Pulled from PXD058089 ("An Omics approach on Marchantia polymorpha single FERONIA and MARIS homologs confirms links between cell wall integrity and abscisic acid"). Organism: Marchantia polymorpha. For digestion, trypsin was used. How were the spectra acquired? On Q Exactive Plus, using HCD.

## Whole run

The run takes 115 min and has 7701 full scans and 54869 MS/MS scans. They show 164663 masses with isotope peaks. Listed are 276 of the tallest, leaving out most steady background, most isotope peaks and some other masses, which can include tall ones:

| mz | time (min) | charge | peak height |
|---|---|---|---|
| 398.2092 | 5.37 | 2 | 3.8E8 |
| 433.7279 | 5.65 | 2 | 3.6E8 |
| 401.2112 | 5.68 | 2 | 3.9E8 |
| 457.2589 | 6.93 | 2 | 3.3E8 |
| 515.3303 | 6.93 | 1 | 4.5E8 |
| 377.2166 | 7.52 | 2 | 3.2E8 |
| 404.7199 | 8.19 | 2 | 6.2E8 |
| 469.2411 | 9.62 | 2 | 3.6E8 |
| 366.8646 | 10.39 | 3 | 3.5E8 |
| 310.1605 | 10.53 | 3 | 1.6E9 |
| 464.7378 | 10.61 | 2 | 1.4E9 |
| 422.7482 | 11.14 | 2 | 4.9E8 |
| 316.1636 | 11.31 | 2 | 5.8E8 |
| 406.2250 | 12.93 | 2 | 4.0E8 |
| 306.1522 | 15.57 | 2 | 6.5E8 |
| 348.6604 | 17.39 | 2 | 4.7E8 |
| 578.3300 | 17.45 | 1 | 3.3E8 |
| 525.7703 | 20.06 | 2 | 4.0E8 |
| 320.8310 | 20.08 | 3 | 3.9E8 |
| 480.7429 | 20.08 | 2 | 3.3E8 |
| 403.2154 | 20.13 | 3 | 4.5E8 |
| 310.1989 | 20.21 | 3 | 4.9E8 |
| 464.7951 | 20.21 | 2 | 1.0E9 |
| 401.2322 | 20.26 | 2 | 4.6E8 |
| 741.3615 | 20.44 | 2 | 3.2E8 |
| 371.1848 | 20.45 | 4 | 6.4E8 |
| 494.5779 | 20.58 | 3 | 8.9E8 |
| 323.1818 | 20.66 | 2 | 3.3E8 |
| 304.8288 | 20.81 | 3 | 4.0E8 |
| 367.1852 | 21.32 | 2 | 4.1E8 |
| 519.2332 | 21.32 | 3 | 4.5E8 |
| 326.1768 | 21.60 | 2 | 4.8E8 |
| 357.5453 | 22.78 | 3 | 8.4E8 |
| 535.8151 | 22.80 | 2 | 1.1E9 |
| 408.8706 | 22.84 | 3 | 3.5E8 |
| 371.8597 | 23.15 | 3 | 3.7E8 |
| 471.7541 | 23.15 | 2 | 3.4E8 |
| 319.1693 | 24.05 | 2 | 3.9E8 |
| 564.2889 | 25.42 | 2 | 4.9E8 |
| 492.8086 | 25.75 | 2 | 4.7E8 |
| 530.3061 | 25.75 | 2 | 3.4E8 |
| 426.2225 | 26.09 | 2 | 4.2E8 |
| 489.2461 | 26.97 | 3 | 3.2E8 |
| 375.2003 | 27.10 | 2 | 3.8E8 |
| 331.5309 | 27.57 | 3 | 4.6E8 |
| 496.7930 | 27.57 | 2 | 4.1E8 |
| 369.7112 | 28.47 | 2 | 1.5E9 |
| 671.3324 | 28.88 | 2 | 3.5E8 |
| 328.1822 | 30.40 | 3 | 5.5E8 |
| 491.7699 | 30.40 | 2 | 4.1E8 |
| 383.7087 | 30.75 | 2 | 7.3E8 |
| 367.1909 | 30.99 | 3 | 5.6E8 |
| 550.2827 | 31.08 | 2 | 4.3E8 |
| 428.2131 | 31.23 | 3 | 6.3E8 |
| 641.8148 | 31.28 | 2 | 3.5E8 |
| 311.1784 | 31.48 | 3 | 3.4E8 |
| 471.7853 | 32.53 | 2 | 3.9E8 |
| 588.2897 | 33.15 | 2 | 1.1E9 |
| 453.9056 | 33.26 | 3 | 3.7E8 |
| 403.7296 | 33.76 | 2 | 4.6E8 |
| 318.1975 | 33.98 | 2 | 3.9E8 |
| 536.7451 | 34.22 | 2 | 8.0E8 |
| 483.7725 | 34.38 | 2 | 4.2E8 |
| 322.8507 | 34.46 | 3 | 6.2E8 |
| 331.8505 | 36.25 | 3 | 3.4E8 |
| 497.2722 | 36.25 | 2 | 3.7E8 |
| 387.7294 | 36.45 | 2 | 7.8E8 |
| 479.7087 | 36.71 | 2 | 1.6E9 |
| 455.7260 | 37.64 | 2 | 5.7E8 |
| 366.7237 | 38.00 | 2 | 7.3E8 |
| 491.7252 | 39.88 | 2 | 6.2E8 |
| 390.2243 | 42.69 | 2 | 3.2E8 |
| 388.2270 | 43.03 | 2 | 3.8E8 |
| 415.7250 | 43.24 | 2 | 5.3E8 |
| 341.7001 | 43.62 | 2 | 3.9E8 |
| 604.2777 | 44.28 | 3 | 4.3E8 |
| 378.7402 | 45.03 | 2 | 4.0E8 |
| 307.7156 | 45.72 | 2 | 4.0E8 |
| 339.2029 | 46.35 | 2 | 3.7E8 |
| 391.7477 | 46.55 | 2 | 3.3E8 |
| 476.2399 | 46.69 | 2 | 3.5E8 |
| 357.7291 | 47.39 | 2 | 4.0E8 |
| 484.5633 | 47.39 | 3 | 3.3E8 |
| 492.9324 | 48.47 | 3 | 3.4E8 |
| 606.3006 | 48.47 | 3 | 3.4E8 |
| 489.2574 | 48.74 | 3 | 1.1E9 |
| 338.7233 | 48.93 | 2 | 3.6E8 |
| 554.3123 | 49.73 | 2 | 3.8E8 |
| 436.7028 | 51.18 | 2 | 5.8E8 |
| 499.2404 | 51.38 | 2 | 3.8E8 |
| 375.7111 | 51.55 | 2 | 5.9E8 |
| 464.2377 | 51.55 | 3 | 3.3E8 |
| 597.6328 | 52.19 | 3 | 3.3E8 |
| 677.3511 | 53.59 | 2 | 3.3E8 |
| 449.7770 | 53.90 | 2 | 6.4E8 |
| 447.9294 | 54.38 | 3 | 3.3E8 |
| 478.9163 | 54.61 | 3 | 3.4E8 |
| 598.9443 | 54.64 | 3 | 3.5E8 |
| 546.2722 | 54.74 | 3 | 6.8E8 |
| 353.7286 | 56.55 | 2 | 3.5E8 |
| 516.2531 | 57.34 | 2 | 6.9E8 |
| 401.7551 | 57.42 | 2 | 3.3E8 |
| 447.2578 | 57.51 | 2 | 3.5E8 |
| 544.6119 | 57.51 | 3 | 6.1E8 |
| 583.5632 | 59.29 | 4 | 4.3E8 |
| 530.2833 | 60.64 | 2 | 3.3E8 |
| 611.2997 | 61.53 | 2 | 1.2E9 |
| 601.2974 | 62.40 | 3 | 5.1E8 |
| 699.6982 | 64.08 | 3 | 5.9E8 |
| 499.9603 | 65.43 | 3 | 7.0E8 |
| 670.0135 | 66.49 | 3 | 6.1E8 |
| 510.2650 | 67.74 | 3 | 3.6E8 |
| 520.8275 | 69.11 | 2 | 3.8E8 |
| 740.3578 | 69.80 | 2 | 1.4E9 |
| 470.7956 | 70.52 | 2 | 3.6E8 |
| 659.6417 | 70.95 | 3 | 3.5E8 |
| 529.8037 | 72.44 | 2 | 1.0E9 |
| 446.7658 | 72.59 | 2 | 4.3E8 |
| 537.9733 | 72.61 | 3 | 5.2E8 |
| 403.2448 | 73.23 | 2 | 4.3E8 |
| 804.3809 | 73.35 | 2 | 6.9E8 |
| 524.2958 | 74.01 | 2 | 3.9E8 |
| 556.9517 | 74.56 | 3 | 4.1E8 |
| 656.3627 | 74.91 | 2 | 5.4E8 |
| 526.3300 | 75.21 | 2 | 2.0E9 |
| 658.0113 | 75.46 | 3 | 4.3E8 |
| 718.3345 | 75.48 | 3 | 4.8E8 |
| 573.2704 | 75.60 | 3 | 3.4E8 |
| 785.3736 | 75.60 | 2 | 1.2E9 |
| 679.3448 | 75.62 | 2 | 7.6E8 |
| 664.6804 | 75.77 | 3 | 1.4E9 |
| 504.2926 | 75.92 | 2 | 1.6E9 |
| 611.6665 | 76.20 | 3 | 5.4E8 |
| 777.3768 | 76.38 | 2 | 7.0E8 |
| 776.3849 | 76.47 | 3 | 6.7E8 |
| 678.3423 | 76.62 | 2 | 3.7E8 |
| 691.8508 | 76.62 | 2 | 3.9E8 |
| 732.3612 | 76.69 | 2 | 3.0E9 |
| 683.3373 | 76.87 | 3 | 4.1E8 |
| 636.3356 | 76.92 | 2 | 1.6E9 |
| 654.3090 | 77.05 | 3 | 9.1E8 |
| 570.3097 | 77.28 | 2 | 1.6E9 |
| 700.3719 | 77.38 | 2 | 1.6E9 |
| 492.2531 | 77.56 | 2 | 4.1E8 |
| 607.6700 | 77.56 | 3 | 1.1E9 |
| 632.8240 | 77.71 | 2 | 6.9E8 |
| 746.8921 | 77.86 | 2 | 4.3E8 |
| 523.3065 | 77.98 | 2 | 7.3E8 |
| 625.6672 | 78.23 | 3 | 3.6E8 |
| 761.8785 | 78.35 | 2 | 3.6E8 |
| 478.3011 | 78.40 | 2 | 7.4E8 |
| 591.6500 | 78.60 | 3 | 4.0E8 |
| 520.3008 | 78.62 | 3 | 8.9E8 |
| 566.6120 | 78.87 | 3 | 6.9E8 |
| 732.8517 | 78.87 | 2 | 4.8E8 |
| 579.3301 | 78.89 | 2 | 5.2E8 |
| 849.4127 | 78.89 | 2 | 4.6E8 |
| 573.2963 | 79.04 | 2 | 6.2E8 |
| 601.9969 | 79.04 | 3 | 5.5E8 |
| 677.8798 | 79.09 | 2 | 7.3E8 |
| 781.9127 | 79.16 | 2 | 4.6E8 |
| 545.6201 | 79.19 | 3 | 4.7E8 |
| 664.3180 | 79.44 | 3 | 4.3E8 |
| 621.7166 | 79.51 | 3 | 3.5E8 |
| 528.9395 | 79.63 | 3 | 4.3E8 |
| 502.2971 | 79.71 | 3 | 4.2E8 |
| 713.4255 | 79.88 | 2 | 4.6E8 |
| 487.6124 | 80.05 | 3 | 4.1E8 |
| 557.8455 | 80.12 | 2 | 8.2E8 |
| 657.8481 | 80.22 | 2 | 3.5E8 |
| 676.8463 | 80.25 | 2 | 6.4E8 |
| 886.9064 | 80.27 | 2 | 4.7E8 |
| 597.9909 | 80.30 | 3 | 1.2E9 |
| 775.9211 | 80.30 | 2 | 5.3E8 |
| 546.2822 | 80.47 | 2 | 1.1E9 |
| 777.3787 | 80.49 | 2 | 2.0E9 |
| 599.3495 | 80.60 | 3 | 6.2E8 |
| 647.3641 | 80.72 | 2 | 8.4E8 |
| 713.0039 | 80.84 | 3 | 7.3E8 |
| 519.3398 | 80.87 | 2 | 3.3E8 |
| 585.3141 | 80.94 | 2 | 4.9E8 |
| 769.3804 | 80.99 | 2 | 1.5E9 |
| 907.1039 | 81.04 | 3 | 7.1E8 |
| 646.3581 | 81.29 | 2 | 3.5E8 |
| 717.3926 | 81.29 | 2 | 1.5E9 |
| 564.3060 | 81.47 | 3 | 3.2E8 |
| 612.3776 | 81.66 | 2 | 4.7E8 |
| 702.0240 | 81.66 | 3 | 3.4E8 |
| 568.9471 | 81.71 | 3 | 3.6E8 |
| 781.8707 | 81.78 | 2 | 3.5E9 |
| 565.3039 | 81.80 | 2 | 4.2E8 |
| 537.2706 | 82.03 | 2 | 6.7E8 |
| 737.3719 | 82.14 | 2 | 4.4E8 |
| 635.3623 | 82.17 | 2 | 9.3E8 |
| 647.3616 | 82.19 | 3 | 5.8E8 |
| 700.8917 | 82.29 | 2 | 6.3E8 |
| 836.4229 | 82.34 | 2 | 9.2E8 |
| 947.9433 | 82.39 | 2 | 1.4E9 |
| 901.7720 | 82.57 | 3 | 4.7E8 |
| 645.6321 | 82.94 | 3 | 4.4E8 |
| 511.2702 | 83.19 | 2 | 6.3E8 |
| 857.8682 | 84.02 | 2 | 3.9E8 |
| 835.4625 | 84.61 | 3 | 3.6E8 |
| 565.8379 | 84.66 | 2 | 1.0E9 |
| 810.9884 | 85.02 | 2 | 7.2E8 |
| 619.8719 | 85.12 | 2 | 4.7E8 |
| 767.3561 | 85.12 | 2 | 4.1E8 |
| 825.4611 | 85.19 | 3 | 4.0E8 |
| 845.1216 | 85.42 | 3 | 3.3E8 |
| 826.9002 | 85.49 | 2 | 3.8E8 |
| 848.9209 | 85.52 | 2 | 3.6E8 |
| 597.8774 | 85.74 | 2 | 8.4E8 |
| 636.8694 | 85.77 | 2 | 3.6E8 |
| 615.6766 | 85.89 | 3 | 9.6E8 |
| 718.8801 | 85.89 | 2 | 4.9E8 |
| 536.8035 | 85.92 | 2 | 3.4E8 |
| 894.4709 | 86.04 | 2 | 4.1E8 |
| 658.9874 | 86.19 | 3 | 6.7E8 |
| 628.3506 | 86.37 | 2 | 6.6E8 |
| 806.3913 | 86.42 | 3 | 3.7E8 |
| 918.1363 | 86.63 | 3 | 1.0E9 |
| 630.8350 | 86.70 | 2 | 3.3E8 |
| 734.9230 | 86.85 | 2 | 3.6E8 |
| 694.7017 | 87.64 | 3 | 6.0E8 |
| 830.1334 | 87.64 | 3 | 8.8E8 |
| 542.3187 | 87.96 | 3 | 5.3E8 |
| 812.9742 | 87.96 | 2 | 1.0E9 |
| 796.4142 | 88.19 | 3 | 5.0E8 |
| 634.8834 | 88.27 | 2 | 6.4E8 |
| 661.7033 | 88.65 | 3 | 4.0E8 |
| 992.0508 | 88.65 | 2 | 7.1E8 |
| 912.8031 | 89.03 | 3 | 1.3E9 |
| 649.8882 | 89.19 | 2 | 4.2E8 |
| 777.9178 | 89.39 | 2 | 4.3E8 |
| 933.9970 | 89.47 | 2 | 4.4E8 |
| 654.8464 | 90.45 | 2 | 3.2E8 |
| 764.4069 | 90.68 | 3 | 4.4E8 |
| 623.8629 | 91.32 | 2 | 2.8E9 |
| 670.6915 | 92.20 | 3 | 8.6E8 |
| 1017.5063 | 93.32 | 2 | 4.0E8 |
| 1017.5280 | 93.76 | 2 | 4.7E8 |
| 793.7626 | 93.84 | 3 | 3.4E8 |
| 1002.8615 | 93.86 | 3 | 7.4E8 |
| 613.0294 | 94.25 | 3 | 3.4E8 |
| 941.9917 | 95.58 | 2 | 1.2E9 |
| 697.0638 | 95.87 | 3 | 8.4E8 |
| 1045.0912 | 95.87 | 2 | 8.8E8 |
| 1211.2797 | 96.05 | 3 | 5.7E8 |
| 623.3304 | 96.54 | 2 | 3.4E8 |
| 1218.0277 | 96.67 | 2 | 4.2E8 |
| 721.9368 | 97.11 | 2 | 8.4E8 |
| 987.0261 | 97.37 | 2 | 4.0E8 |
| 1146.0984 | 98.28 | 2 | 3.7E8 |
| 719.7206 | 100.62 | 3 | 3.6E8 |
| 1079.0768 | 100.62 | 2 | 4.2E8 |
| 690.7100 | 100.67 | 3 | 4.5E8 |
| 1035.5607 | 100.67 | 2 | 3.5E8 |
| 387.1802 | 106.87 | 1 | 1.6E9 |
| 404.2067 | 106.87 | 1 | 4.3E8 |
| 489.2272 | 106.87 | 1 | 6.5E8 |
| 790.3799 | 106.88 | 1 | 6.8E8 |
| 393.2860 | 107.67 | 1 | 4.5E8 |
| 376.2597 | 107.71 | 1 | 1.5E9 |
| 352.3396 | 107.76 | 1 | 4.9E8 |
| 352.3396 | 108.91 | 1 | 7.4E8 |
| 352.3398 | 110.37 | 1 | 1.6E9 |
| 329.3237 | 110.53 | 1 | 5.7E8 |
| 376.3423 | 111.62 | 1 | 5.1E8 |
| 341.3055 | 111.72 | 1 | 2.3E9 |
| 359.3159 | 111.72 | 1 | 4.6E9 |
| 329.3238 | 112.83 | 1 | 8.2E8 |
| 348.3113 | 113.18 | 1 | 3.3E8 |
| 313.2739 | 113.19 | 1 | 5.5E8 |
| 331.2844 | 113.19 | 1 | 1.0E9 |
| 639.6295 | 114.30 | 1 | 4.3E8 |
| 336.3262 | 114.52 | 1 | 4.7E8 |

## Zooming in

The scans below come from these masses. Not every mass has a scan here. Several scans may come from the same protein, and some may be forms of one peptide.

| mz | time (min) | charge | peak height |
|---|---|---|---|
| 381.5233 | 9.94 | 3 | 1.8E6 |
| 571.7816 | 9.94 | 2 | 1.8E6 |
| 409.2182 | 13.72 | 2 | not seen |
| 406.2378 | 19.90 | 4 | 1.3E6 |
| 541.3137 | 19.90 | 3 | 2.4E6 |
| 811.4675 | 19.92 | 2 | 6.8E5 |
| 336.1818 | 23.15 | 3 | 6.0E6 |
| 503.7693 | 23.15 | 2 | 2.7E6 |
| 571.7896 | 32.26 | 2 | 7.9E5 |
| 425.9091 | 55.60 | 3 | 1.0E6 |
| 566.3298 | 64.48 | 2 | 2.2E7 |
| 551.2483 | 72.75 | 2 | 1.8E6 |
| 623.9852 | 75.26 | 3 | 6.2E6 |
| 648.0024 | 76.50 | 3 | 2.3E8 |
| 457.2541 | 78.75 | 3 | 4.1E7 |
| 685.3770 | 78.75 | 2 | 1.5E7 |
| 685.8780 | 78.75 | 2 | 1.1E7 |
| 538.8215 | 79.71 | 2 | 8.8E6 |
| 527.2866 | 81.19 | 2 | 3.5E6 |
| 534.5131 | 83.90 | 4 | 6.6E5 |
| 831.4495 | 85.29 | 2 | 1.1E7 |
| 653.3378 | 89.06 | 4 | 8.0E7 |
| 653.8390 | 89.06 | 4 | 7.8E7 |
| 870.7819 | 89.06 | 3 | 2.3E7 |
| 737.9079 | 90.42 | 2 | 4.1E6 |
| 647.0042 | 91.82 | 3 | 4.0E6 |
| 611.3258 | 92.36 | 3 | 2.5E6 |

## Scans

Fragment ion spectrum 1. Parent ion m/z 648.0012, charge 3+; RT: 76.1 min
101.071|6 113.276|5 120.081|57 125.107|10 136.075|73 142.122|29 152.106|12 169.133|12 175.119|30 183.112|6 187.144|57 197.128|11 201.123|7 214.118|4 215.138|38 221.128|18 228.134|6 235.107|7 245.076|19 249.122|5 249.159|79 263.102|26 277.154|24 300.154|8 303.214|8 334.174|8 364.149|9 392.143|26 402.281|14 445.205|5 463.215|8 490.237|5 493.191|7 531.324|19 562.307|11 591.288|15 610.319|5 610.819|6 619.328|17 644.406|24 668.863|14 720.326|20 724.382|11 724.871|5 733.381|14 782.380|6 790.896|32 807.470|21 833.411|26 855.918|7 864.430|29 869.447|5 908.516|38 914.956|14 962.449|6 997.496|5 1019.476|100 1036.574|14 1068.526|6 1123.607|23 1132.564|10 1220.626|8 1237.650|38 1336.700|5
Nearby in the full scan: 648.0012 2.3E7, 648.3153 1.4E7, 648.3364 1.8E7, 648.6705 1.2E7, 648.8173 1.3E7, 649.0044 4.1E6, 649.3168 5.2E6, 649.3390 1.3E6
Proposed peptides: no reliable match

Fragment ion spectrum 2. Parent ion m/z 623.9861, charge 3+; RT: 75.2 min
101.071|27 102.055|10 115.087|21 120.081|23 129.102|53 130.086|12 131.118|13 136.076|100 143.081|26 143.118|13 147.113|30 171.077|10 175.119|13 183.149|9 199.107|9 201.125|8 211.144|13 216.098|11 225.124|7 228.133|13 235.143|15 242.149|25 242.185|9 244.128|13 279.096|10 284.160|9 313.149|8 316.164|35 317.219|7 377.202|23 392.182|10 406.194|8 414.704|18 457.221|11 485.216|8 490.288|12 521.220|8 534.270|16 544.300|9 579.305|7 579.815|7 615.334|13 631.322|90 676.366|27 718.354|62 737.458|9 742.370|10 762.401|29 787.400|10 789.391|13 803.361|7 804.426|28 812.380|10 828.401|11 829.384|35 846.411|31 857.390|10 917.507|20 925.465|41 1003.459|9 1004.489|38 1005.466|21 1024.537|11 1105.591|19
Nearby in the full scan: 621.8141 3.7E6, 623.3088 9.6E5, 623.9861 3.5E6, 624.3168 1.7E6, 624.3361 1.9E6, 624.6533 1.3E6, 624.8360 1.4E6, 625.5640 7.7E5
Proposed peptides:
* LKDYLEYVQSPGC[Carbamidomethyl]GIK (very strong, 99%)
Annotated peaks: Imm-Q = 101.071, Imm-E = 102.055, y1-18 = 129.102, y1-17 = 130.086, Imm-Y = 136.076, y1 = 147.113, QS internal = 216.098, VQ internal = 228.133, b2 = 242.185, KD internal = 244.128, DY internal = 279.096, QSP internal = 313.149, y6^2+ = 316.164, y3 = 317.219, DYL internal = 392.182, YLE internal = 406.194, y8-18^2+ = 414.704, PGC[Carbamidomethyl]GI internal = 485.216, DYLE internal = 521.220, y5 = 534.270, y6 = 631.322, y7 = 718.354, b6 = 762.401, y8-18 = 828.401, y8-17 = 829.384, y8 = 846.411, b7 = 925.465, b8 = 1024.537

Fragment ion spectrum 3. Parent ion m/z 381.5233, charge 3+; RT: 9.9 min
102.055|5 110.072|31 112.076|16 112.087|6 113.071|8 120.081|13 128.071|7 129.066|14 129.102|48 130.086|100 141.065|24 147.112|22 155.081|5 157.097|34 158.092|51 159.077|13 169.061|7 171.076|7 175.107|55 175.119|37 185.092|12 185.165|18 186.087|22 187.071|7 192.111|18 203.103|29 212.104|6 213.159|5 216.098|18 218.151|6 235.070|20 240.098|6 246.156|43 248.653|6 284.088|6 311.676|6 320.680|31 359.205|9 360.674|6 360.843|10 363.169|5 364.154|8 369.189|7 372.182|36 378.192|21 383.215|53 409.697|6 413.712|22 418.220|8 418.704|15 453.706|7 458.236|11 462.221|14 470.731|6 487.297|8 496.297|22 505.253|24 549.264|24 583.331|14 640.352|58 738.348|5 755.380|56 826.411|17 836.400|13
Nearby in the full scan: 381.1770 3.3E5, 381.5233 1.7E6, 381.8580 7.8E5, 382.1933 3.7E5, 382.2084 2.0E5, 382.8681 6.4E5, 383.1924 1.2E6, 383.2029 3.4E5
Proposed peptides:
* TTNADGSIHAR (very strong, 99%)
Annotated peaks: Imm-H = 110.072, Imm-R-17 = 112.087, y1-17 = 158.092, AD-28 internal = 159.077, a2 = 175.107, y1 = 175.119, b2-18 = 185.092, NA internal = 186.087, AD internal = 187.071, y3^2+ = 192.111, b2 = 203.103, TN internal = 216.098, y2 = 246.156, y4^2+ = 248.653, y6-18^2+ = 311.676, y6^2+ = 320.680, y7-18^2+ = 369.189, y7^2+ = 378.192, y3 = 383.215, y8^2+ = 413.712, y9-17^2+ = 462.221, y9^2+ = 470.731, y4 = 496.297, y5 = 583.331, y6 = 640.352, y7-17 = 738.348, y7 = 755.380, y8 = 826.411

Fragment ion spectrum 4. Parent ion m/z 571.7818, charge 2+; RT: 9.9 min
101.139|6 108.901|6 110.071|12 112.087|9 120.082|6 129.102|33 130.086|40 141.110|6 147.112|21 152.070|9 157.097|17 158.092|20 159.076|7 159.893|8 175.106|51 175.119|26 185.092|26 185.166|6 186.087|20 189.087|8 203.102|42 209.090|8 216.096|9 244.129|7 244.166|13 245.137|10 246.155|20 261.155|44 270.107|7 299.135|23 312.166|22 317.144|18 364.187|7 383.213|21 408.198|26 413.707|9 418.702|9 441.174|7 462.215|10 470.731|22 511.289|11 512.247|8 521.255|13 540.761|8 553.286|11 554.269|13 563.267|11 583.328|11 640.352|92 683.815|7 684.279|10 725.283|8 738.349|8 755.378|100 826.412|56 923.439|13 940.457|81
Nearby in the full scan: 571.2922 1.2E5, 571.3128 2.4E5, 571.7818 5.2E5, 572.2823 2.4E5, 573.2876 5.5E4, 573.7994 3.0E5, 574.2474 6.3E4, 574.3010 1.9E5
The same neutral mass as scan 3, at another charge and at about the same time. The peaks in common include scan 3's y2, y3, y5, y6, y7, y8, y8^2+ and y9^2+.
Proposed peptides:
* TTNADGSIHAR (very strong, 99%)
Annotated peaks: Imm-H = 110.071, Imm-R-17 = 112.087, y1-17 = 158.092, a2 = 175.106, y1 = 175.119, b2-18 = 185.092, NA internal = 186.087, b2 = 203.102, TN internal = 216.096, y2 = 246.155, b3-18 = 299.135, y6-17^2+ = 312.166, b3 = 317.144, y3 = 383.213, y8^2+ = 413.707, y9-17^2+ = 462.215, y9^2+ = 470.731, y10-18^2+ = 512.247, y10^2+ = 521.255, precursor-17^2+ = 563.267, y5 = 583.328, y6 = 640.352, y7-17 = 738.349, y7 = 755.378, y8 = 826.412, y9-17 = 923.439, y9 = 940.457

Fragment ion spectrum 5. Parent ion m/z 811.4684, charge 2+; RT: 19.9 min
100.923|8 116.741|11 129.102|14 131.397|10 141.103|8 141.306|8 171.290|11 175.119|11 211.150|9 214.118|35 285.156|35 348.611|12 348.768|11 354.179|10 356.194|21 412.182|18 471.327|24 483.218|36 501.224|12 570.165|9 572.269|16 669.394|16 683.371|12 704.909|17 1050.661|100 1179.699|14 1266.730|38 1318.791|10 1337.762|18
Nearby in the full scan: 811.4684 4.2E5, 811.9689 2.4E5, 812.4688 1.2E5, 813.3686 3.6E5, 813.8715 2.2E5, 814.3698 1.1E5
Proposed peptides:
* AAAAASEPAPVSKPVKK (strong, 90%)
Annotated peaks: y1-18 = 129.102, b3 = 214.118, b4 = 285.156, b5 = 356.194, y4 = 471.327, b7 = 572.269, y13^2+ = 669.394, y14^2+ = 704.909, y10 = 1050.661, y11 = 1179.699, y12 = 1266.730, y13 = 1337.762

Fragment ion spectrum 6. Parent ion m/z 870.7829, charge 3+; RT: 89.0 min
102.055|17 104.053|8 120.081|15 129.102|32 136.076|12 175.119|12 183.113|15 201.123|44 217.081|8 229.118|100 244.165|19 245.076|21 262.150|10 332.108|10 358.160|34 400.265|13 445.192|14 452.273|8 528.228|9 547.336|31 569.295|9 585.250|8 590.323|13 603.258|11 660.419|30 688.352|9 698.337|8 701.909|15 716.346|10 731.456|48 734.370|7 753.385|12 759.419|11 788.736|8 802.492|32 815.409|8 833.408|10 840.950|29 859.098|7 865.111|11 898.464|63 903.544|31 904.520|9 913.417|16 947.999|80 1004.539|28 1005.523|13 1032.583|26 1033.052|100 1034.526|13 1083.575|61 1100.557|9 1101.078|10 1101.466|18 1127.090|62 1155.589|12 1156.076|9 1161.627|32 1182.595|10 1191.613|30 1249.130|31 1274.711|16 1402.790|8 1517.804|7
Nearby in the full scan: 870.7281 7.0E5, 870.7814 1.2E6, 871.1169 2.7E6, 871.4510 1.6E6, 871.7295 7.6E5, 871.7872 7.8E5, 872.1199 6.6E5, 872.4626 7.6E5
Proposed peptides:
* LDESTGLVDYDKLEETAALFRPK (very strong, 99%)
Annotated peaks: Imm-E = 102.055, Imm-F = 120.081, y1-18 = 129.102, Imm-Y = 136.076, a2 = 201.123, ES internal = 217.081, b2 = 229.118, y2 = 244.165, DE internal = 245.076, DES internal = 332.108, b3 = 358.160, y3 = 400.265, b4 = 445.192, y8^2+ = 452.273, b5-18 = 528.228, y4 = 547.336, b6-18 = 585.250, b6 = 603.258, y5 = 660.419, a7 = 688.352, b7-18 = 698.337, y12^2+ = 701.909, b7 = 716.346, y6 = 731.456, y13^2+ = 759.419, y7 = 802.492, b8 = 815.409, y14^2+ = 840.950, precursor-17^3+ = 865.111, y15^2+ = 898.464, y8 = 903.544, y16^2+ = 947.999, y17^2+ = 1004.539, y9 = 1032.583, y18^2+ = 1033.052, y19^2+ = 1083.575, y20^2+ = 1127.090, y10 = 1161.627, y21^2+ = 1191.613, y22^2+ = 1249.130, y11 = 1274.711

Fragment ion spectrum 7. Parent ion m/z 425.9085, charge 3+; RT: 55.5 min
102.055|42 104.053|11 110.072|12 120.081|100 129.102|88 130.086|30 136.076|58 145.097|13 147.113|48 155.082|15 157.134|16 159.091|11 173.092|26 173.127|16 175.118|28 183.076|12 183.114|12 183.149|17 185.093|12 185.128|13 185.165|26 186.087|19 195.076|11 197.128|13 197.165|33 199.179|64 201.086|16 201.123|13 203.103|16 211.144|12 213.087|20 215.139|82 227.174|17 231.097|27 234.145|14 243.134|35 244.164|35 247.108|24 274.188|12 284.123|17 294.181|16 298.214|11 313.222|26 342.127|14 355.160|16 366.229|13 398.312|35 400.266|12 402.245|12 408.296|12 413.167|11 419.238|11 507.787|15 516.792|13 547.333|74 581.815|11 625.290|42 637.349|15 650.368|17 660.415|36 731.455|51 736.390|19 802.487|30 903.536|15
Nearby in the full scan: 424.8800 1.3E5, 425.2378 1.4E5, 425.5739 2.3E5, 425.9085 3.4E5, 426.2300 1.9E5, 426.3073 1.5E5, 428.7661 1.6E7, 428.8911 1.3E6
Proposed peptides:
* LEETAALFRPK picked at isotope +1 (very strong, 99%)
Annotated peaks: Imm-E = 102.055, Imm-F = 120.081, y1-18 = 129.102, y1-17 = 130.086, y1 = 147.113, a2 = 215.139, b2 = 243.134, y2 = 244.164, y6^2+ = 366.229, y3 = 400.266, y9-18^2+ = 507.787, y9^2+ = 516.792, y4 = 547.333, y5 = 660.415, y6 = 731.455, y7 = 802.487, y8 = 903.536

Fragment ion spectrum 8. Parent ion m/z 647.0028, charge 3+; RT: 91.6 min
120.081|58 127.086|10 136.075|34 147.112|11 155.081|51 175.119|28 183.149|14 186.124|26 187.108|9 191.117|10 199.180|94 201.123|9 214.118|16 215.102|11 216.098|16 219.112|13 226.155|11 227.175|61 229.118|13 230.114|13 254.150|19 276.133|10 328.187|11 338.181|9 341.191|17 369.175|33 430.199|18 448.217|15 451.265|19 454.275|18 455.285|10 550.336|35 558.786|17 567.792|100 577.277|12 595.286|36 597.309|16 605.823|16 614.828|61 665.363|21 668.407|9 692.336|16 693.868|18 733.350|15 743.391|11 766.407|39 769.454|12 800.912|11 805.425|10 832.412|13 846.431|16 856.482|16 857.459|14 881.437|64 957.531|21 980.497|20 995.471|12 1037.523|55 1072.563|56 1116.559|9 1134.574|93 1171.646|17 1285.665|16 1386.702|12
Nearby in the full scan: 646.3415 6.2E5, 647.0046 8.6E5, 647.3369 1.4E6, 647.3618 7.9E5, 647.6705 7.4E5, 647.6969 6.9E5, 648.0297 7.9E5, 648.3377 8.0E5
Proposed peptides:
* FATQFPIPGVDTDVLYR (very strong, 99%)
Annotated peaks: Imm-F = 120.081, PG-28 internal = 127.086, Imm-Y = 136.075, PG internal = 155.081, y1 = 175.119, VD-28 internal = 187.108, a2 = 191.117, VD internal = 215.102, b2 = 219.112, TQ internal = 230.114, PGV internal = 254.150, QF internal = 276.133, DVL internal = 328.187, y2 = 338.181, PGVD internal = 369.175, b4 = 448.217, y3 = 451.265, y4 = 550.336, y10-18^2+ = 558.786, y10^2+ = 567.792, b5-18 = 577.277, b5 = 595.286, y5 = 665.363, b6 = 692.336, y6 = 766.407, b7 = 805.425, y7 = 881.437, y8 = 980.497, y9 = 1037.523, y10-18 = 1116.559, y10 = 1134.574

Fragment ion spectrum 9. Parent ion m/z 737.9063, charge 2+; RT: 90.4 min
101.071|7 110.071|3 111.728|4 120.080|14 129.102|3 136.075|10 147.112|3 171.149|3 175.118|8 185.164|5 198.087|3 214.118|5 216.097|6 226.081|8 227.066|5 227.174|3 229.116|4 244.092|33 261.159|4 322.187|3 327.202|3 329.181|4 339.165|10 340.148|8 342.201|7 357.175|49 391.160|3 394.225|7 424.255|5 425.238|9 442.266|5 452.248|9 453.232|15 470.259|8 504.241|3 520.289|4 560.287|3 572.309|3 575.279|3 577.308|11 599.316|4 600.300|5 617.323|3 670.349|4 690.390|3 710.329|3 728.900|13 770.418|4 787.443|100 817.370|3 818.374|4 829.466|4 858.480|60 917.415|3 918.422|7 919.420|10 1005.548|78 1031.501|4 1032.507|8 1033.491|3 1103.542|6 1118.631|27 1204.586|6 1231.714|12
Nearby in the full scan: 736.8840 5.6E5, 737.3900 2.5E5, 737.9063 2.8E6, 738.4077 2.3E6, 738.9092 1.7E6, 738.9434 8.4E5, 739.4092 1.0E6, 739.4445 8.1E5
Proposed peptides:
* QDLLFAPLGPTFR (very strong, 99%)
Annotated peaks: a1 = 101.071, Imm-F = 120.080, y1 = 175.118, a2 = 216.097, b2-18 = 226.081, b2-17 = 227.066, LL internal = 227.174, DL internal = 229.116, b2 = 244.092, LF internal = 261.159, y2 = 322.187, a3 = 329.181, b3-18 = 339.165, b3-17 = 340.148, DLL internal = 342.201, b3 = 357.175, y7^2+ = 394.225, a4 = 442.266, b4-18 = 452.248, b4-17 = 453.232, b4 = 470.259, y4 = 520.289, y5 = 577.308, b5-18 = 599.316, b5-17 = 600.300, b5 = 617.323, b6-18 = 670.349, y6 = 690.390, precursor-18^2+ = 728.900, y7-17 = 770.418, y7 = 787.443, y8 = 858.480, y9 = 1005.548, y10 = 1118.631, y11 = 1231.714

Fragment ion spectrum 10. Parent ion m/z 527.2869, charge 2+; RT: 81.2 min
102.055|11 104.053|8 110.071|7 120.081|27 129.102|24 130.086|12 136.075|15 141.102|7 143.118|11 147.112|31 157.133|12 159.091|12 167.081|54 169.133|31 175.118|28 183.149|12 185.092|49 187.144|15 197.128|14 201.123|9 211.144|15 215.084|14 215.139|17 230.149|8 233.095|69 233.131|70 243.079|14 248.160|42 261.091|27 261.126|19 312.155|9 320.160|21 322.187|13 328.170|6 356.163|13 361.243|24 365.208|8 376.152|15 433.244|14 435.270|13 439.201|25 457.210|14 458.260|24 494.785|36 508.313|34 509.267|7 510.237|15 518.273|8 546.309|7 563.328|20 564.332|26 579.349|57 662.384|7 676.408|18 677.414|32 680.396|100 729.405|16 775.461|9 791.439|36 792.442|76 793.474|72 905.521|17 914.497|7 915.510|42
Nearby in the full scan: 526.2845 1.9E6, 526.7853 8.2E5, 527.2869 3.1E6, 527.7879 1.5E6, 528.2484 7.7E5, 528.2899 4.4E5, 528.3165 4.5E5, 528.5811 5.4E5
Proposed peptides:
* EMLTAFLTK (very strong, 99%)
Annotated peaks: a1 = 102.055, Imm-M = 104.053, Imm-F = 120.081, y1-18 = 129.102, y1-17 = 130.086, y1 = 147.112, y2-18 = 230.149, a2 = 233.095, b2-18 = 243.079, y2 = 248.160, b2 = 261.091, TAF internal = 320.160, b3-18 = 356.163, y3 = 361.243, LTAF internal = 433.244, b4-18 = 457.210, y4 = 508.313, y5 = 579.349, y6-18 = 662.384, y6 = 680.396, y7 = 793.474

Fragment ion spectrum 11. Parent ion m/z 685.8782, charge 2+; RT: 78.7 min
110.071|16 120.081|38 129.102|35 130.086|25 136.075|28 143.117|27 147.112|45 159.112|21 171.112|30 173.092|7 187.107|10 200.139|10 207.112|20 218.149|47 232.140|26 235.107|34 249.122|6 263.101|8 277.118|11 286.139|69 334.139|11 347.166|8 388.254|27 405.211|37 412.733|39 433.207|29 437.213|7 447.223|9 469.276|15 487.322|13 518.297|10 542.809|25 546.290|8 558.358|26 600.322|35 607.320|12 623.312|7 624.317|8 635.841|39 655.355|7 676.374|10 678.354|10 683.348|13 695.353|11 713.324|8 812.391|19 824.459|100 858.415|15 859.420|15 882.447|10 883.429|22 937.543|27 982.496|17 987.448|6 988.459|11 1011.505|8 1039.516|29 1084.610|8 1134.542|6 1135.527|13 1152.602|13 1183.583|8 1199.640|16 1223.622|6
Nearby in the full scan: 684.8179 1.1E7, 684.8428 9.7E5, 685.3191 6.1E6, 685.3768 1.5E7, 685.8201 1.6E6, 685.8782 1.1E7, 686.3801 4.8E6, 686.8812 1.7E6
Proposed peptides:
* VADFIHEAVGLAK picked at isotope +1 (very strong, 99%)
Annotated peaks: Imm-H = 110.071, Imm-F = 120.081, y1-18 = 129.102, y1-17 = 130.086, a2 = 143.117, y1 = 147.112, b2 = 171.112, y2-18 = 200.139, y2 = 218.149, DF-28 internal = 235.107, DF internal = 263.101, b3 = 286.139, ADF internal = 334.139, y4 = 388.254, a4 = 405.211, y8^2+ = 412.733, b4 = 433.207, HEAV internal = 437.213, ADFI internal = 447.223, y9^2+ = 469.276, y5 = 487.322, a5 = 518.297, y10^2+ = 542.809, b5 = 546.290, y6 = 558.358, y11^2+ = 600.322, y12^2+ = 635.841, a6 = 655.355, precursor-18^2+ = 676.374, b6 = 683.348, b7 = 812.391, y8 = 824.459, b8 = 883.429, y9 = 937.543, b9 = 982.496, b10 = 1039.516, y10 = 1084.610, b11 = 1152.602, y11 = 1199.640

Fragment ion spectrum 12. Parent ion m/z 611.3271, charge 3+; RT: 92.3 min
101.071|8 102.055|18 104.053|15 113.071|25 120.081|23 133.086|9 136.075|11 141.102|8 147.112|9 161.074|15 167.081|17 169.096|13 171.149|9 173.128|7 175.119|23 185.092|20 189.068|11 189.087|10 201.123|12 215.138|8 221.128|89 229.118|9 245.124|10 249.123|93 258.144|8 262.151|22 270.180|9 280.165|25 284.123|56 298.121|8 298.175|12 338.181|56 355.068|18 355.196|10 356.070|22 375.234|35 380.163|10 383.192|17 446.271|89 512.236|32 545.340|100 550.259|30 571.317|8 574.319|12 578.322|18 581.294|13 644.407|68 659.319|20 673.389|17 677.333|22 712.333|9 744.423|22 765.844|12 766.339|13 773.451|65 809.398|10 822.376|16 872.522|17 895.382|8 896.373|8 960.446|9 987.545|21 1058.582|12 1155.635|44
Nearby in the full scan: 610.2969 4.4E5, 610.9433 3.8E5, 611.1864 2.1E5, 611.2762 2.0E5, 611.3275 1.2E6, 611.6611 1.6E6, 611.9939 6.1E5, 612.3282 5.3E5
Proposed peptides:
* TFMPSIPADVEVVALSR (very strong, 99%)
Annotated peaks: Imm-E = 102.055, Imm-M = 104.053, Imm-F = 120.081, PA-28 internal = 141.102, PS-18 internal = 167.081, PA internal = 169.096, SI-28 internal = 173.128, y1 = 175.119, PS internal = 185.092, SI internal = 201.123, a2 = 221.128, VE internal = 229.118, y2-17 = 245.124, b2 = 249.123, y2 = 262.151, VVA internal = 270.180, PSI-18 internal = 280.165, PAD internal = 284.123, PSI internal = 298.175, y3 = 375.234, b3 = 380.163, PADV internal = 383.192, y4 = 446.271, PADVE internal = 512.236, y5 = 545.340, y11^2+ = 578.322, PSIPAD internal = 581.294, y6 = 644.407, b6-18 = 659.319, b6 = 677.333, y7 = 773.451, y8 = 872.522, b9 = 960.446, y9 = 987.545, y10 = 1058.582, y11 = 1155.635

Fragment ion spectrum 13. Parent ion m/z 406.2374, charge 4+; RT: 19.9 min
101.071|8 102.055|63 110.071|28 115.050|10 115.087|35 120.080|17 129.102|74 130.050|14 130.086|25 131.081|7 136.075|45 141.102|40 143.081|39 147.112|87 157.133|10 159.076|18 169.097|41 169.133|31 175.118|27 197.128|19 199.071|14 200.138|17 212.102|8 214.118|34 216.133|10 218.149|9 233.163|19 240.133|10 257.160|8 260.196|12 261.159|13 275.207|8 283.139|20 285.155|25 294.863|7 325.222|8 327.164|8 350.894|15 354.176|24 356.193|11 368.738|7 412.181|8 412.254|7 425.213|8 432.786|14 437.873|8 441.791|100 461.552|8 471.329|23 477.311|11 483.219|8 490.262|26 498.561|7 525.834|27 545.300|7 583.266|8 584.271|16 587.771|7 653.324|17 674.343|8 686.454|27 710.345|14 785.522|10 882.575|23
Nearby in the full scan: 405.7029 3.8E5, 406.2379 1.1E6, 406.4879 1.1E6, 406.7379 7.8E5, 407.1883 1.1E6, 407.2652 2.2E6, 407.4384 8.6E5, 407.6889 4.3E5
The same neutral mass as scan 5, in a different charge state and at about the same time. The peaks in common include scan 5's b3, b4, b5 and y4.
Proposed peptides:
* AAAAASEPAPVSKPVKK (very strong, 99%)
Annotated peaks: Imm-E = 102.055, a2 = 115.087, y1-18 = 129.102, y1-17 = 130.086, AS-28 internal = 131.081, PA-28 internal = 141.102, b2 = 143.081, y1 = 147.112, AS internal = 159.076, PA internal = 169.097, PV-28 internal = 169.133, PV internal = 197.128, b3 = 214.118, SK internal = 216.133, a4 = 257.160, y2 = 275.207, b4 = 285.155, y8^3+ = 294.863, KPV internal = 325.222, y10^3+ = 350.894, b5 = 356.193, PVSK internal = 412.254, b6-18 = 425.213, y8-18^2+ = 432.786, y8^2+ = 441.791, y4 = 471.329, y9^2+ = 477.311, y10^2+ = 525.834, y6 = 686.454, y7 = 785.522, y8 = 882.575

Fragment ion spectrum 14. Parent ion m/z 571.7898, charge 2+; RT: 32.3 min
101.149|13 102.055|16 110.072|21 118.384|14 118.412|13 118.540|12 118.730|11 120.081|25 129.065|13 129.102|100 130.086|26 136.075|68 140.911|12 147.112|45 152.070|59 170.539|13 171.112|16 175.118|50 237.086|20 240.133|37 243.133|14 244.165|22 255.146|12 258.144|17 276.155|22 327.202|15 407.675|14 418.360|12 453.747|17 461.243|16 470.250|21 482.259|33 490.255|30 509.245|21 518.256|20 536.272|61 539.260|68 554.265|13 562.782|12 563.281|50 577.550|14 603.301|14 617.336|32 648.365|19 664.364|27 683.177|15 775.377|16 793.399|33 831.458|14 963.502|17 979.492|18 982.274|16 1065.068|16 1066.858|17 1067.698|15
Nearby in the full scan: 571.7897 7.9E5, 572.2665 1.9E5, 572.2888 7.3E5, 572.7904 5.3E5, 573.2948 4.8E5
Proposed peptides: unassigned

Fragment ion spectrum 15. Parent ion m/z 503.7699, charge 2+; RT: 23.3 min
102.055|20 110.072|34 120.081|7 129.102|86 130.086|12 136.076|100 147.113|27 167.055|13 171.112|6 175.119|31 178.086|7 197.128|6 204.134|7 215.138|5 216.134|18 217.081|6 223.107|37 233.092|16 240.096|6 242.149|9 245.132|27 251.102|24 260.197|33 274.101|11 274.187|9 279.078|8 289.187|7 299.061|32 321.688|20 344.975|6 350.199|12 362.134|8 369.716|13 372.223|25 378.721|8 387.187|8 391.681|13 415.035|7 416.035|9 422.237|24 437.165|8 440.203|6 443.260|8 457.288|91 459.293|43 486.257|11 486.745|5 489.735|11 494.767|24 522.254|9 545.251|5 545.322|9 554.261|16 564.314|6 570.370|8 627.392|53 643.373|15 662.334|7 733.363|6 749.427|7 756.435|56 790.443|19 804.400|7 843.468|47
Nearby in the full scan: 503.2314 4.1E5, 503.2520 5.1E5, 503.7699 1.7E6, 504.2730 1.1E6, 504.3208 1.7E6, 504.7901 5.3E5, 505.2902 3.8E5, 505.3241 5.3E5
Proposed peptides:
* YSEGLPGKR (very strong, 99%)
Annotated peaks: Imm-E = 102.055, Imm-Y = 136.076, GL internal = 171.112, y1 = 175.119, SE internal = 217.081, a2 = 223.107, b2-18 = 233.092, b2 = 251.102, SEG internal = 274.101, b3-18 = 362.134, y7-18^2+ = 369.716, y7^2+ = 378.721, SEGL internal = 387.187, y8^2+ = 422.237, b4 = 437.165, y4 = 457.288, precursor-18^2+ = 494.767, y5 = 570.370, y6 = 627.392, y7 = 756.435, y8 = 843.468

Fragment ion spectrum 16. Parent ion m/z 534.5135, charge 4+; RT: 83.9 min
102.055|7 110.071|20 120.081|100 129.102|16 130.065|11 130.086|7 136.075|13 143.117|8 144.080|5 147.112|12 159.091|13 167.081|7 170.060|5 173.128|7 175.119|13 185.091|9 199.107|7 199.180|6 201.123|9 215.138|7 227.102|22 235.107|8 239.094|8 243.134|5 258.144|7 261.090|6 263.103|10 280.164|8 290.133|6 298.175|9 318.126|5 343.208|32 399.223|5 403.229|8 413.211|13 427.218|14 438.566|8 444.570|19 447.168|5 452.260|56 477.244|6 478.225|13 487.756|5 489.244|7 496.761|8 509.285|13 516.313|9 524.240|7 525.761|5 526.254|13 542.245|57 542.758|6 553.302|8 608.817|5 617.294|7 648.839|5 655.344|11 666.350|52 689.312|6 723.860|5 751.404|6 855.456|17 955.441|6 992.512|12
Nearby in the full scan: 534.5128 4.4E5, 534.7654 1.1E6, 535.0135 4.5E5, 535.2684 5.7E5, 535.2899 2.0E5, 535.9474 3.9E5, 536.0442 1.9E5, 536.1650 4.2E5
Proposed peptides:
* PSLEDFDPEIHSIIEHEK (very strong, 99%)
Annotated peaks: Imm-E = 102.055, Imm-H = 110.071, Imm-F = 120.081, y1-18 = 129.102, y1-17 = 130.086, y1 = 147.112, b2-18 = 167.081, SL-28 internal = 173.128, b2 = 185.091, PE-28 internal = 199.107, SL internal = 201.123, LE-28 internal = 215.138, PE internal = 227.102, DF-28 internal = 235.107, LE internal = 243.134, y2-18 = 258.144, DF internal = 263.103, b3-18 = 280.164, b3 = 298.175, a4 = 399.223, y3 = 413.211, b4 = 427.218, y11^3+ = 444.570, PEIH internal = 477.244, y8-18^2+ = 487.756, y8^2+ = 496.761, b5 = 542.245, y9^2+ = 553.302, y10-18^2+ = 608.817, y5 = 655.344, y11^2+ = 666.350, b6 = 689.312, y12^2+ = 723.860, y6-17 = 751.404, y7 = 855.456, y8 = 992.512

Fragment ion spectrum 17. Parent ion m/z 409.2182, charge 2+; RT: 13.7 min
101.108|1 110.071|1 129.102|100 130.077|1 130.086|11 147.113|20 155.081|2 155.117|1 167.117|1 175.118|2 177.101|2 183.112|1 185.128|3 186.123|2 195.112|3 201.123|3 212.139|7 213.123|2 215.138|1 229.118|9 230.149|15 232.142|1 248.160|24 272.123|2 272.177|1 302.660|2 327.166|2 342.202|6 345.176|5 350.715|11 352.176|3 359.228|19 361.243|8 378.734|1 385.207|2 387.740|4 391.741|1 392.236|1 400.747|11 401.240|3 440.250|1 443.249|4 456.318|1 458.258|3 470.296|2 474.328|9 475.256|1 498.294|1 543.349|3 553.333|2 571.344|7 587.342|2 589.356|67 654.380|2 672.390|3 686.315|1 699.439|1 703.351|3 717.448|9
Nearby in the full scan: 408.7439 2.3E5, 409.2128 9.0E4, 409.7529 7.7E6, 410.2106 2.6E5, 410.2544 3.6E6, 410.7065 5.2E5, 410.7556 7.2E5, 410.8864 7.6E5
Proposed peptides: unknown
A peptide near this m/z would explain some peaks: TKDLLTK [z=2] - y1 = 147.113, b2 = 230.149, y2 = 248.160, b3 = 345.176, y3 = 361.243, b4 = 458.258, y4 = 474.328, b5 = 571.344, y5 = 589.356, b6 = 672.390, y6 = 717.448

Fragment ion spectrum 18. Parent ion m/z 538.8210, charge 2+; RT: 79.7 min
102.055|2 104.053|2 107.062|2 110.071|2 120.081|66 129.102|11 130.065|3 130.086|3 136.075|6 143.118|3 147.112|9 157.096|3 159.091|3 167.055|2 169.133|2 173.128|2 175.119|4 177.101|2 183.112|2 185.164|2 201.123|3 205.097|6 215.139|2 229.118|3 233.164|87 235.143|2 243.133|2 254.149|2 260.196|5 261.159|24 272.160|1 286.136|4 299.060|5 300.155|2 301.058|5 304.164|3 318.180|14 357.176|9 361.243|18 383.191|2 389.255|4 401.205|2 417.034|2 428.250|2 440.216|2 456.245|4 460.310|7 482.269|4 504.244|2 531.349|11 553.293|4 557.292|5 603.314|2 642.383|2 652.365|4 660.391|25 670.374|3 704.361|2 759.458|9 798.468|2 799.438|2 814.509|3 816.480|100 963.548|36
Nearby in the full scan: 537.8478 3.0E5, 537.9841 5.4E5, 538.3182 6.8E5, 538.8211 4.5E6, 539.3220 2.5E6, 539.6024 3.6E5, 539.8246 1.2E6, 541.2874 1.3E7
Proposed peptides:
* IFGVEAVTLK (very strong, 99%)
Annotated peaks: Imm-E = 102.055, Imm-F = 120.081, y1-18 = 129.102, y1-17 = 130.086, y1 = 147.112, GV internal = 157.096, VT-28 internal = 173.128, FG-28 internal = 177.101, VT-18 internal = 183.112, VT internal = 201.123, FG internal = 205.097, TL internal = 215.139, VE internal = 229.118, a2 = 233.164, AVT-18 internal = 254.149, y2 = 260.196, b2 = 261.159, AVT internal = 272.160, GVE internal = 286.136, VEA internal = 300.155, FGV internal = 304.164, b3 = 318.180, GVEA internal = 357.176, y3 = 361.243, EAVT internal = 401.205, y4 = 460.310, y5 = 531.349, y6-18 = 642.383, y6 = 660.391, y7 = 759.458, y8-18 = 798.468, b8-18 = 799.438, y8 = 816.480, y9 = 963.548

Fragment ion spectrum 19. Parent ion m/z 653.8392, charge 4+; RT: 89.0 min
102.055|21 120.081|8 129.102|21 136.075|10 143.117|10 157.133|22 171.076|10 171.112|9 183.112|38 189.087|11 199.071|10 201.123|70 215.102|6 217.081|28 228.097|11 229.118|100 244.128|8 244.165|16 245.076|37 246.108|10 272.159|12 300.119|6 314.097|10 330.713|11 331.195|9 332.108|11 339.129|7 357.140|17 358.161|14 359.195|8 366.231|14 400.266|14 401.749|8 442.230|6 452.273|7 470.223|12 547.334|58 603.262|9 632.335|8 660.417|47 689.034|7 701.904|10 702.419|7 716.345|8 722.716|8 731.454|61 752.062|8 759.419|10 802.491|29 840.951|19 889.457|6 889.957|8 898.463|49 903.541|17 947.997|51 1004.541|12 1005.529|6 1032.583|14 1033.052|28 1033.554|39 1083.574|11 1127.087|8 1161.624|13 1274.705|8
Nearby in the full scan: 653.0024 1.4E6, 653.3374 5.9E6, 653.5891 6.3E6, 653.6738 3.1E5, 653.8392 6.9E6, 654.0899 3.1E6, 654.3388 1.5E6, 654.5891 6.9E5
Proposed peptides:
* LDESTGLVDYDKLEETAALFRPK picked at isotope +2 (very strong, 99%)
Annotated peaks: Imm-E = 102.055, Imm-F = 120.081, y1-18 = 129.102, Imm-Y = 136.075, GL-28 internal = 143.117, ST-18 internal = 171.076, GL internal = 171.112, ST internal = 189.087, ES-18 internal = 199.071, a2 = 201.123, VD internal = 215.102, ES internal = 217.081, STG-18 internal = 228.097, b2 = 229.118, DK internal = 244.128, y2 = 244.165, DE internal = 245.076, STG internal = 246.108, TGL internal = 272.159, DES-18 internal = 314.097, y5^2+ = 330.713, DES internal = 332.108, b3 = 358.161, y6^2+ = 366.231, y3 = 400.266, y7^2+ = 401.749, y8^2+ = 452.273, y4 = 547.334, b6 = 603.262, y16^3+ = 632.335, y5 = 660.417, y18^3+ = 689.034, y12^2+ = 701.904, b7 = 716.345, y19^3+ = 722.716, y6 = 731.454, y13^2+ = 759.419, y7 = 802.491, y14^2+ = 840.951, y15-18^2+ = 889.457, y15-17^2+ = 889.957, y15^2+ = 898.463, y8 = 903.541, y16^2+ = 947.997, y17^2+ = 1004.541, y9 = 1032.583, y18^2+ = 1033.052, y18^2+ iso1 = 1033.554, y19^2+ = 1083.574, y20^2+ = 1127.087, y10 = 1161.624, y11 = 1274.705

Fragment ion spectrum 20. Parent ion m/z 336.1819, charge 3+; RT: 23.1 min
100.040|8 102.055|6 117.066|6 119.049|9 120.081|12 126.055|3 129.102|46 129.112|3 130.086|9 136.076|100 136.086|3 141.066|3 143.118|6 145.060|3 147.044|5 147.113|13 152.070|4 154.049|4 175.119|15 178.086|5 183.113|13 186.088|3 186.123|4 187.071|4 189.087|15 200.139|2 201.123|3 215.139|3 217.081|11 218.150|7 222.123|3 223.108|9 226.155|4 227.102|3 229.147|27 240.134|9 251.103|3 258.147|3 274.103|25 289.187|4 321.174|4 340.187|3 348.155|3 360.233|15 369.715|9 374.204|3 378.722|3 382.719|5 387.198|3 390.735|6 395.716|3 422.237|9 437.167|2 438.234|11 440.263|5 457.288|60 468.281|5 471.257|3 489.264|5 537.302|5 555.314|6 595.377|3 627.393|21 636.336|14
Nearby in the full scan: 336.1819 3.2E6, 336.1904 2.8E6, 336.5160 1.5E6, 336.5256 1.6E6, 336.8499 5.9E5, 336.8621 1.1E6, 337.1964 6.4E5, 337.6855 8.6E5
Same neutral mass as scan 15, in a different charge state and at about the same time. Shared peaks include that scan's b2, b4, y1, y4, y6, y7^2+ and y8^2+.
Proposed peptides:
* YSEGLPGKR (very strong, 99%)
Annotated peaks: Imm-E = 102.055, Imm-Y = 136.076, y1 = 175.119, GK internal = 186.123, EG internal = 187.071, SE-28 internal = 189.087, SE internal = 217.081, a2 = 223.108, y4^2+ = 229.147, b2 = 251.103, SEG internal = 274.103, y3 = 360.233, y7-18^2+ = 369.715, y7^2+ = 378.722, y8^2+ = 422.237, b4 = 437.167, y4-17 = 440.263, y4 = 457.288, y6 = 627.393

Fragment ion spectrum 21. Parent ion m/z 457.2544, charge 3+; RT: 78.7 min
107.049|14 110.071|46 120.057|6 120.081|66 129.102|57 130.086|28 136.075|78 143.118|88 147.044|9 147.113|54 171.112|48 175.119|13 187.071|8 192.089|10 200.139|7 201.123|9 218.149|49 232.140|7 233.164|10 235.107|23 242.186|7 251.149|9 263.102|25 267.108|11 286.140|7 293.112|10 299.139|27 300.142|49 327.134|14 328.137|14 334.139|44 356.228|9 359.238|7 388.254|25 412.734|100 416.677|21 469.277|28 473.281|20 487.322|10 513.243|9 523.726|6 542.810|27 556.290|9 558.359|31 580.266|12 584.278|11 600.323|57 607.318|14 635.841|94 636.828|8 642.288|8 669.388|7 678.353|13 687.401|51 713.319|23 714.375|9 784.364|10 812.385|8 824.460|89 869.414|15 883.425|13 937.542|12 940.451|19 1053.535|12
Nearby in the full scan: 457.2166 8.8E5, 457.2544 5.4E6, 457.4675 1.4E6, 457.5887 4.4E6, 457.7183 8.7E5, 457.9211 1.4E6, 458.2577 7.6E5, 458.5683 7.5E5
Proposed peptides:
* VADFIHEAVGLAK (very strong, 99%)
Annotated peaks: Imm-H = 110.071, Imm-F = 120.081, y1-18 = 129.102, y1-17 = 130.086, a2 = 143.118, y1 = 147.113, b2 = 171.112, AD internal = 187.071, y2-18 = 200.139, y2-17 = 201.123, y2 = 218.149, DF-28 internal = 235.107, IH internal = 251.149, DF internal = 263.102, HE internal = 267.108, b3 = 286.140, ADF internal = 334.139, y4 = 388.254, y8^2+ = 412.734, y9^2+ = 469.277, y5 = 487.322, DFIH internal = 513.243, y10^2+ = 542.810, y6 = 558.359, y11^2+ = 600.323, y12^2+ = 635.841, y7-18 = 669.388, y7 = 687.401, b7 = 812.385, y8 = 824.460, b8 = 883.425, y9 = 937.542

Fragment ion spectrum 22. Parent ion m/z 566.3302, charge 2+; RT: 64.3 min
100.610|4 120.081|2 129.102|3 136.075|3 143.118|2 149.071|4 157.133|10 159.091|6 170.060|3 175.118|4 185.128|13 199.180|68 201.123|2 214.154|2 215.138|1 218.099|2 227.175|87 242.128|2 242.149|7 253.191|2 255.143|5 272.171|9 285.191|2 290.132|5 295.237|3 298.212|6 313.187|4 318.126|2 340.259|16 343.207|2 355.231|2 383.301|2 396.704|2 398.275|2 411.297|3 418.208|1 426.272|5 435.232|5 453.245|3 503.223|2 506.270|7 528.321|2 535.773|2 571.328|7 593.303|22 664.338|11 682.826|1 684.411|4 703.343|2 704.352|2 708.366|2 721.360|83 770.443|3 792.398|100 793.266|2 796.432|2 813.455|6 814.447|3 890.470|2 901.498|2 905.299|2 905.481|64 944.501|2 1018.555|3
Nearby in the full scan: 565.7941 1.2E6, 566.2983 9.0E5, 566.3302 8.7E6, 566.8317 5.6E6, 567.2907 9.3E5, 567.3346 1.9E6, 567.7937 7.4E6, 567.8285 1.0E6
Proposed peptides:
* LLIAGASAYPR (very strong, 99%)
Annotated peaks: Imm-Y = 136.075, IA-28 internal = 157.133, y1 = 175.118, IA internal = 185.128, a2 = 199.180, b2 = 227.175, IAG internal = 242.149, y2-17 = 255.143, y2 = 272.171, LIA internal = 298.212, IAGA internal = 313.187, b3 = 340.259, LIAG internal = 355.231, a4 = 383.301, y8^2+ = 396.704, b4 = 411.297, y3-17 = 418.208, y3 = 435.232, y9^2+ = 453.245, y4 = 506.270, y5 = 593.303, y6 = 664.338, y7 = 721.360, y8 = 792.398, y9 = 905.481

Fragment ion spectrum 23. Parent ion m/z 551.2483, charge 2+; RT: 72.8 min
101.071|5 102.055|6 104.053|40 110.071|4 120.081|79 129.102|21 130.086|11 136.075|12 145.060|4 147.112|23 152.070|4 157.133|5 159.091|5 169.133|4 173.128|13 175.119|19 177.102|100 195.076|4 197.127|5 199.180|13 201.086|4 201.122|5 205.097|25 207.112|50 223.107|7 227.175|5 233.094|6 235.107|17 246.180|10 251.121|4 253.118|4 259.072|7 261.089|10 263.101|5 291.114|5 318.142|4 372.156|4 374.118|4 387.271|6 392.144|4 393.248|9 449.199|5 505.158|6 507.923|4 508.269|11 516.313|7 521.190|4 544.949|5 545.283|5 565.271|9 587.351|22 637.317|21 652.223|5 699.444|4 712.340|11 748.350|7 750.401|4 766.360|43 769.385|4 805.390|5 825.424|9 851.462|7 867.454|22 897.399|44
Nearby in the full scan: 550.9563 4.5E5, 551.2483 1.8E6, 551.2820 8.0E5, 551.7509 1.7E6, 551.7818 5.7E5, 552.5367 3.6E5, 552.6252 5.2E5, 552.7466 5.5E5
Proposed peptides:
* GFMEEDFVK (very strong, 99%)
Annotated peaks: Imm-E = 102.055, Imm-M = 104.053, Imm-F = 120.081, y1-18 = 129.102, y1-17 = 130.086, y1 = 147.112, a2 = 177.102, b2 = 205.097, ME-28 internal = 233.094, DF-28 internal = 235.107, y2 = 246.180, ME internal = 261.089, DF internal = 263.101, EED internal = 374.118, EDF internal = 392.144, y3 = 393.248, y7^2+ = 449.199, MEED internal = 505.158, y4 = 508.269, EEDF internal = 521.190, y5 = 637.317, y6-18 = 748.350, y6 = 766.360, y7 = 897.399

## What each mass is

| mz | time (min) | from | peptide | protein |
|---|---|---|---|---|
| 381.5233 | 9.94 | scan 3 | TTNADGSIHAR | Cytochrome P450 (A0A176W3V8) |
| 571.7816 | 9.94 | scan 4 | TTNADGSIHAR | Cytochrome P450 (A0A176W3V8) |
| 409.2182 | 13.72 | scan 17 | unassigned | - |
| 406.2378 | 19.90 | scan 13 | AAAAASEPAPVSKPVKK | ADP,ATP carrier protein (A0A176VMV4) |
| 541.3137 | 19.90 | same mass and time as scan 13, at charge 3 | AAAAASEPAPVSKPVKK | ADP,ATP carrier protein (A0A176VMV4) |
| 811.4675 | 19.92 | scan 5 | AAAAASEPAPVSKPVKK | ADP,ATP carrier protein (A0A176VMV4) |
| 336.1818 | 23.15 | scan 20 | YSEGLPGKR | Serine hydroxymethyltransferase (A0A176WFM8) |
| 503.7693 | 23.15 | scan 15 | YSEGLPGKR | Serine hydroxymethyltransferase (A0A176WFM8) |
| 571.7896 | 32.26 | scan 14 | unassigned | - |
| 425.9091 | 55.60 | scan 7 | LEETAALFRPK picked at isotope +1 | Serine hydroxymethyltransferase (A0A176WFM8) |
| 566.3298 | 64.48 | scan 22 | LLIAGASAYPR | Serine hydroxymethyltransferase (A0A176WFM8) |
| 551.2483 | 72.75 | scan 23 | GFMEEDFVK | Serine hydroxymethyltransferase (A0A176WFM8) |
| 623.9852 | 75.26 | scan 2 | LKDYLEYVQSPGC[Carbamidomethyl]GIK | Serine hydroxymethyltransferase (A0A176WFM8) |
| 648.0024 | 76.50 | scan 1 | unassigned | - |
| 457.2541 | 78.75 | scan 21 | VADFIHEAVGLAK | Serine hydroxymethyltransferase (A0A176WFM8) |
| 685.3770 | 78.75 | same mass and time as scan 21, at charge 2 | VADFIHEAVGLAK | Serine hydroxymethyltransferase (A0A176WFM8) |
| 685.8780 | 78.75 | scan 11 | VADFIHEAVGLAK picked at isotope +1 | Serine hydroxymethyltransferase (A0A176WFM8) |
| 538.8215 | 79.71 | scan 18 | IFGVEAVTLK | ADP,ATP carrier protein (A0A176VMV4) |
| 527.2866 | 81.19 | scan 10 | EMLTAFLTK | Cytochrome P450 (A0A176W3V8) |
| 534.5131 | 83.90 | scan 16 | PSLEDFDPEIHSIIEHEK | Serine hydroxymethyltransferase (A0A176WFM8) |
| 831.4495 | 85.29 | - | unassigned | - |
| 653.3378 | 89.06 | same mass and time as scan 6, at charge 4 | LDESTGLVDYDKLEETAALFRPK | Serine hydroxymethyltransferase (A0A176WFM8) |
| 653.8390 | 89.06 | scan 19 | LDESTGLVDYDKLEETAALFRPK picked at isotope +2 | Serine hydroxymethyltransferase (A0A176WFM8) |
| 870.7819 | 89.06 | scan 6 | LDESTGLVDYDKLEETAALFRPK | Serine hydroxymethyltransferase (A0A176WFM8) |
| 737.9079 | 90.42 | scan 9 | QDLLFAPLGPTFR | Cytochrome P450 (A0A176W3V8) |
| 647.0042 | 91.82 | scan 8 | FATQFPIPGVDTDVLYR | Serine hydroxymethyltransferase (A0A176WFM8) |
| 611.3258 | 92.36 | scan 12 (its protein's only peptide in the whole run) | TFMPSIPADVEVVALSR | SnoaL-like domain-containing protein (A0AAF6AYK9) (rests on one peptide) |

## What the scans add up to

- Scans 2, 6, 7, 8, 11, 15, 16, 19, 20, 21, 22 and 23: 9 peptides of Serine hydroxymethyltransferase (AXG93_3384s1890, A0A176WFM8). These scans cover residues 78-95, 127-135, 228-261, 457-478, 489-504 and 517-533 of its 533 residues.
- Scans 3, 4, 9 and 10: 3 peptides of Cytochrome P450 (AXG93_4332s1080, A0A176W3V8). These scans cover residues 122-134, 159-167 and 206-216 of its 527 residues.
- Scans 5, 13 and 18: 2 peptides of ADP,ATP carrier protein (AXG93_3491s1200, A0A176VMV4). These scans cover residues 124-150 of its 716 residues.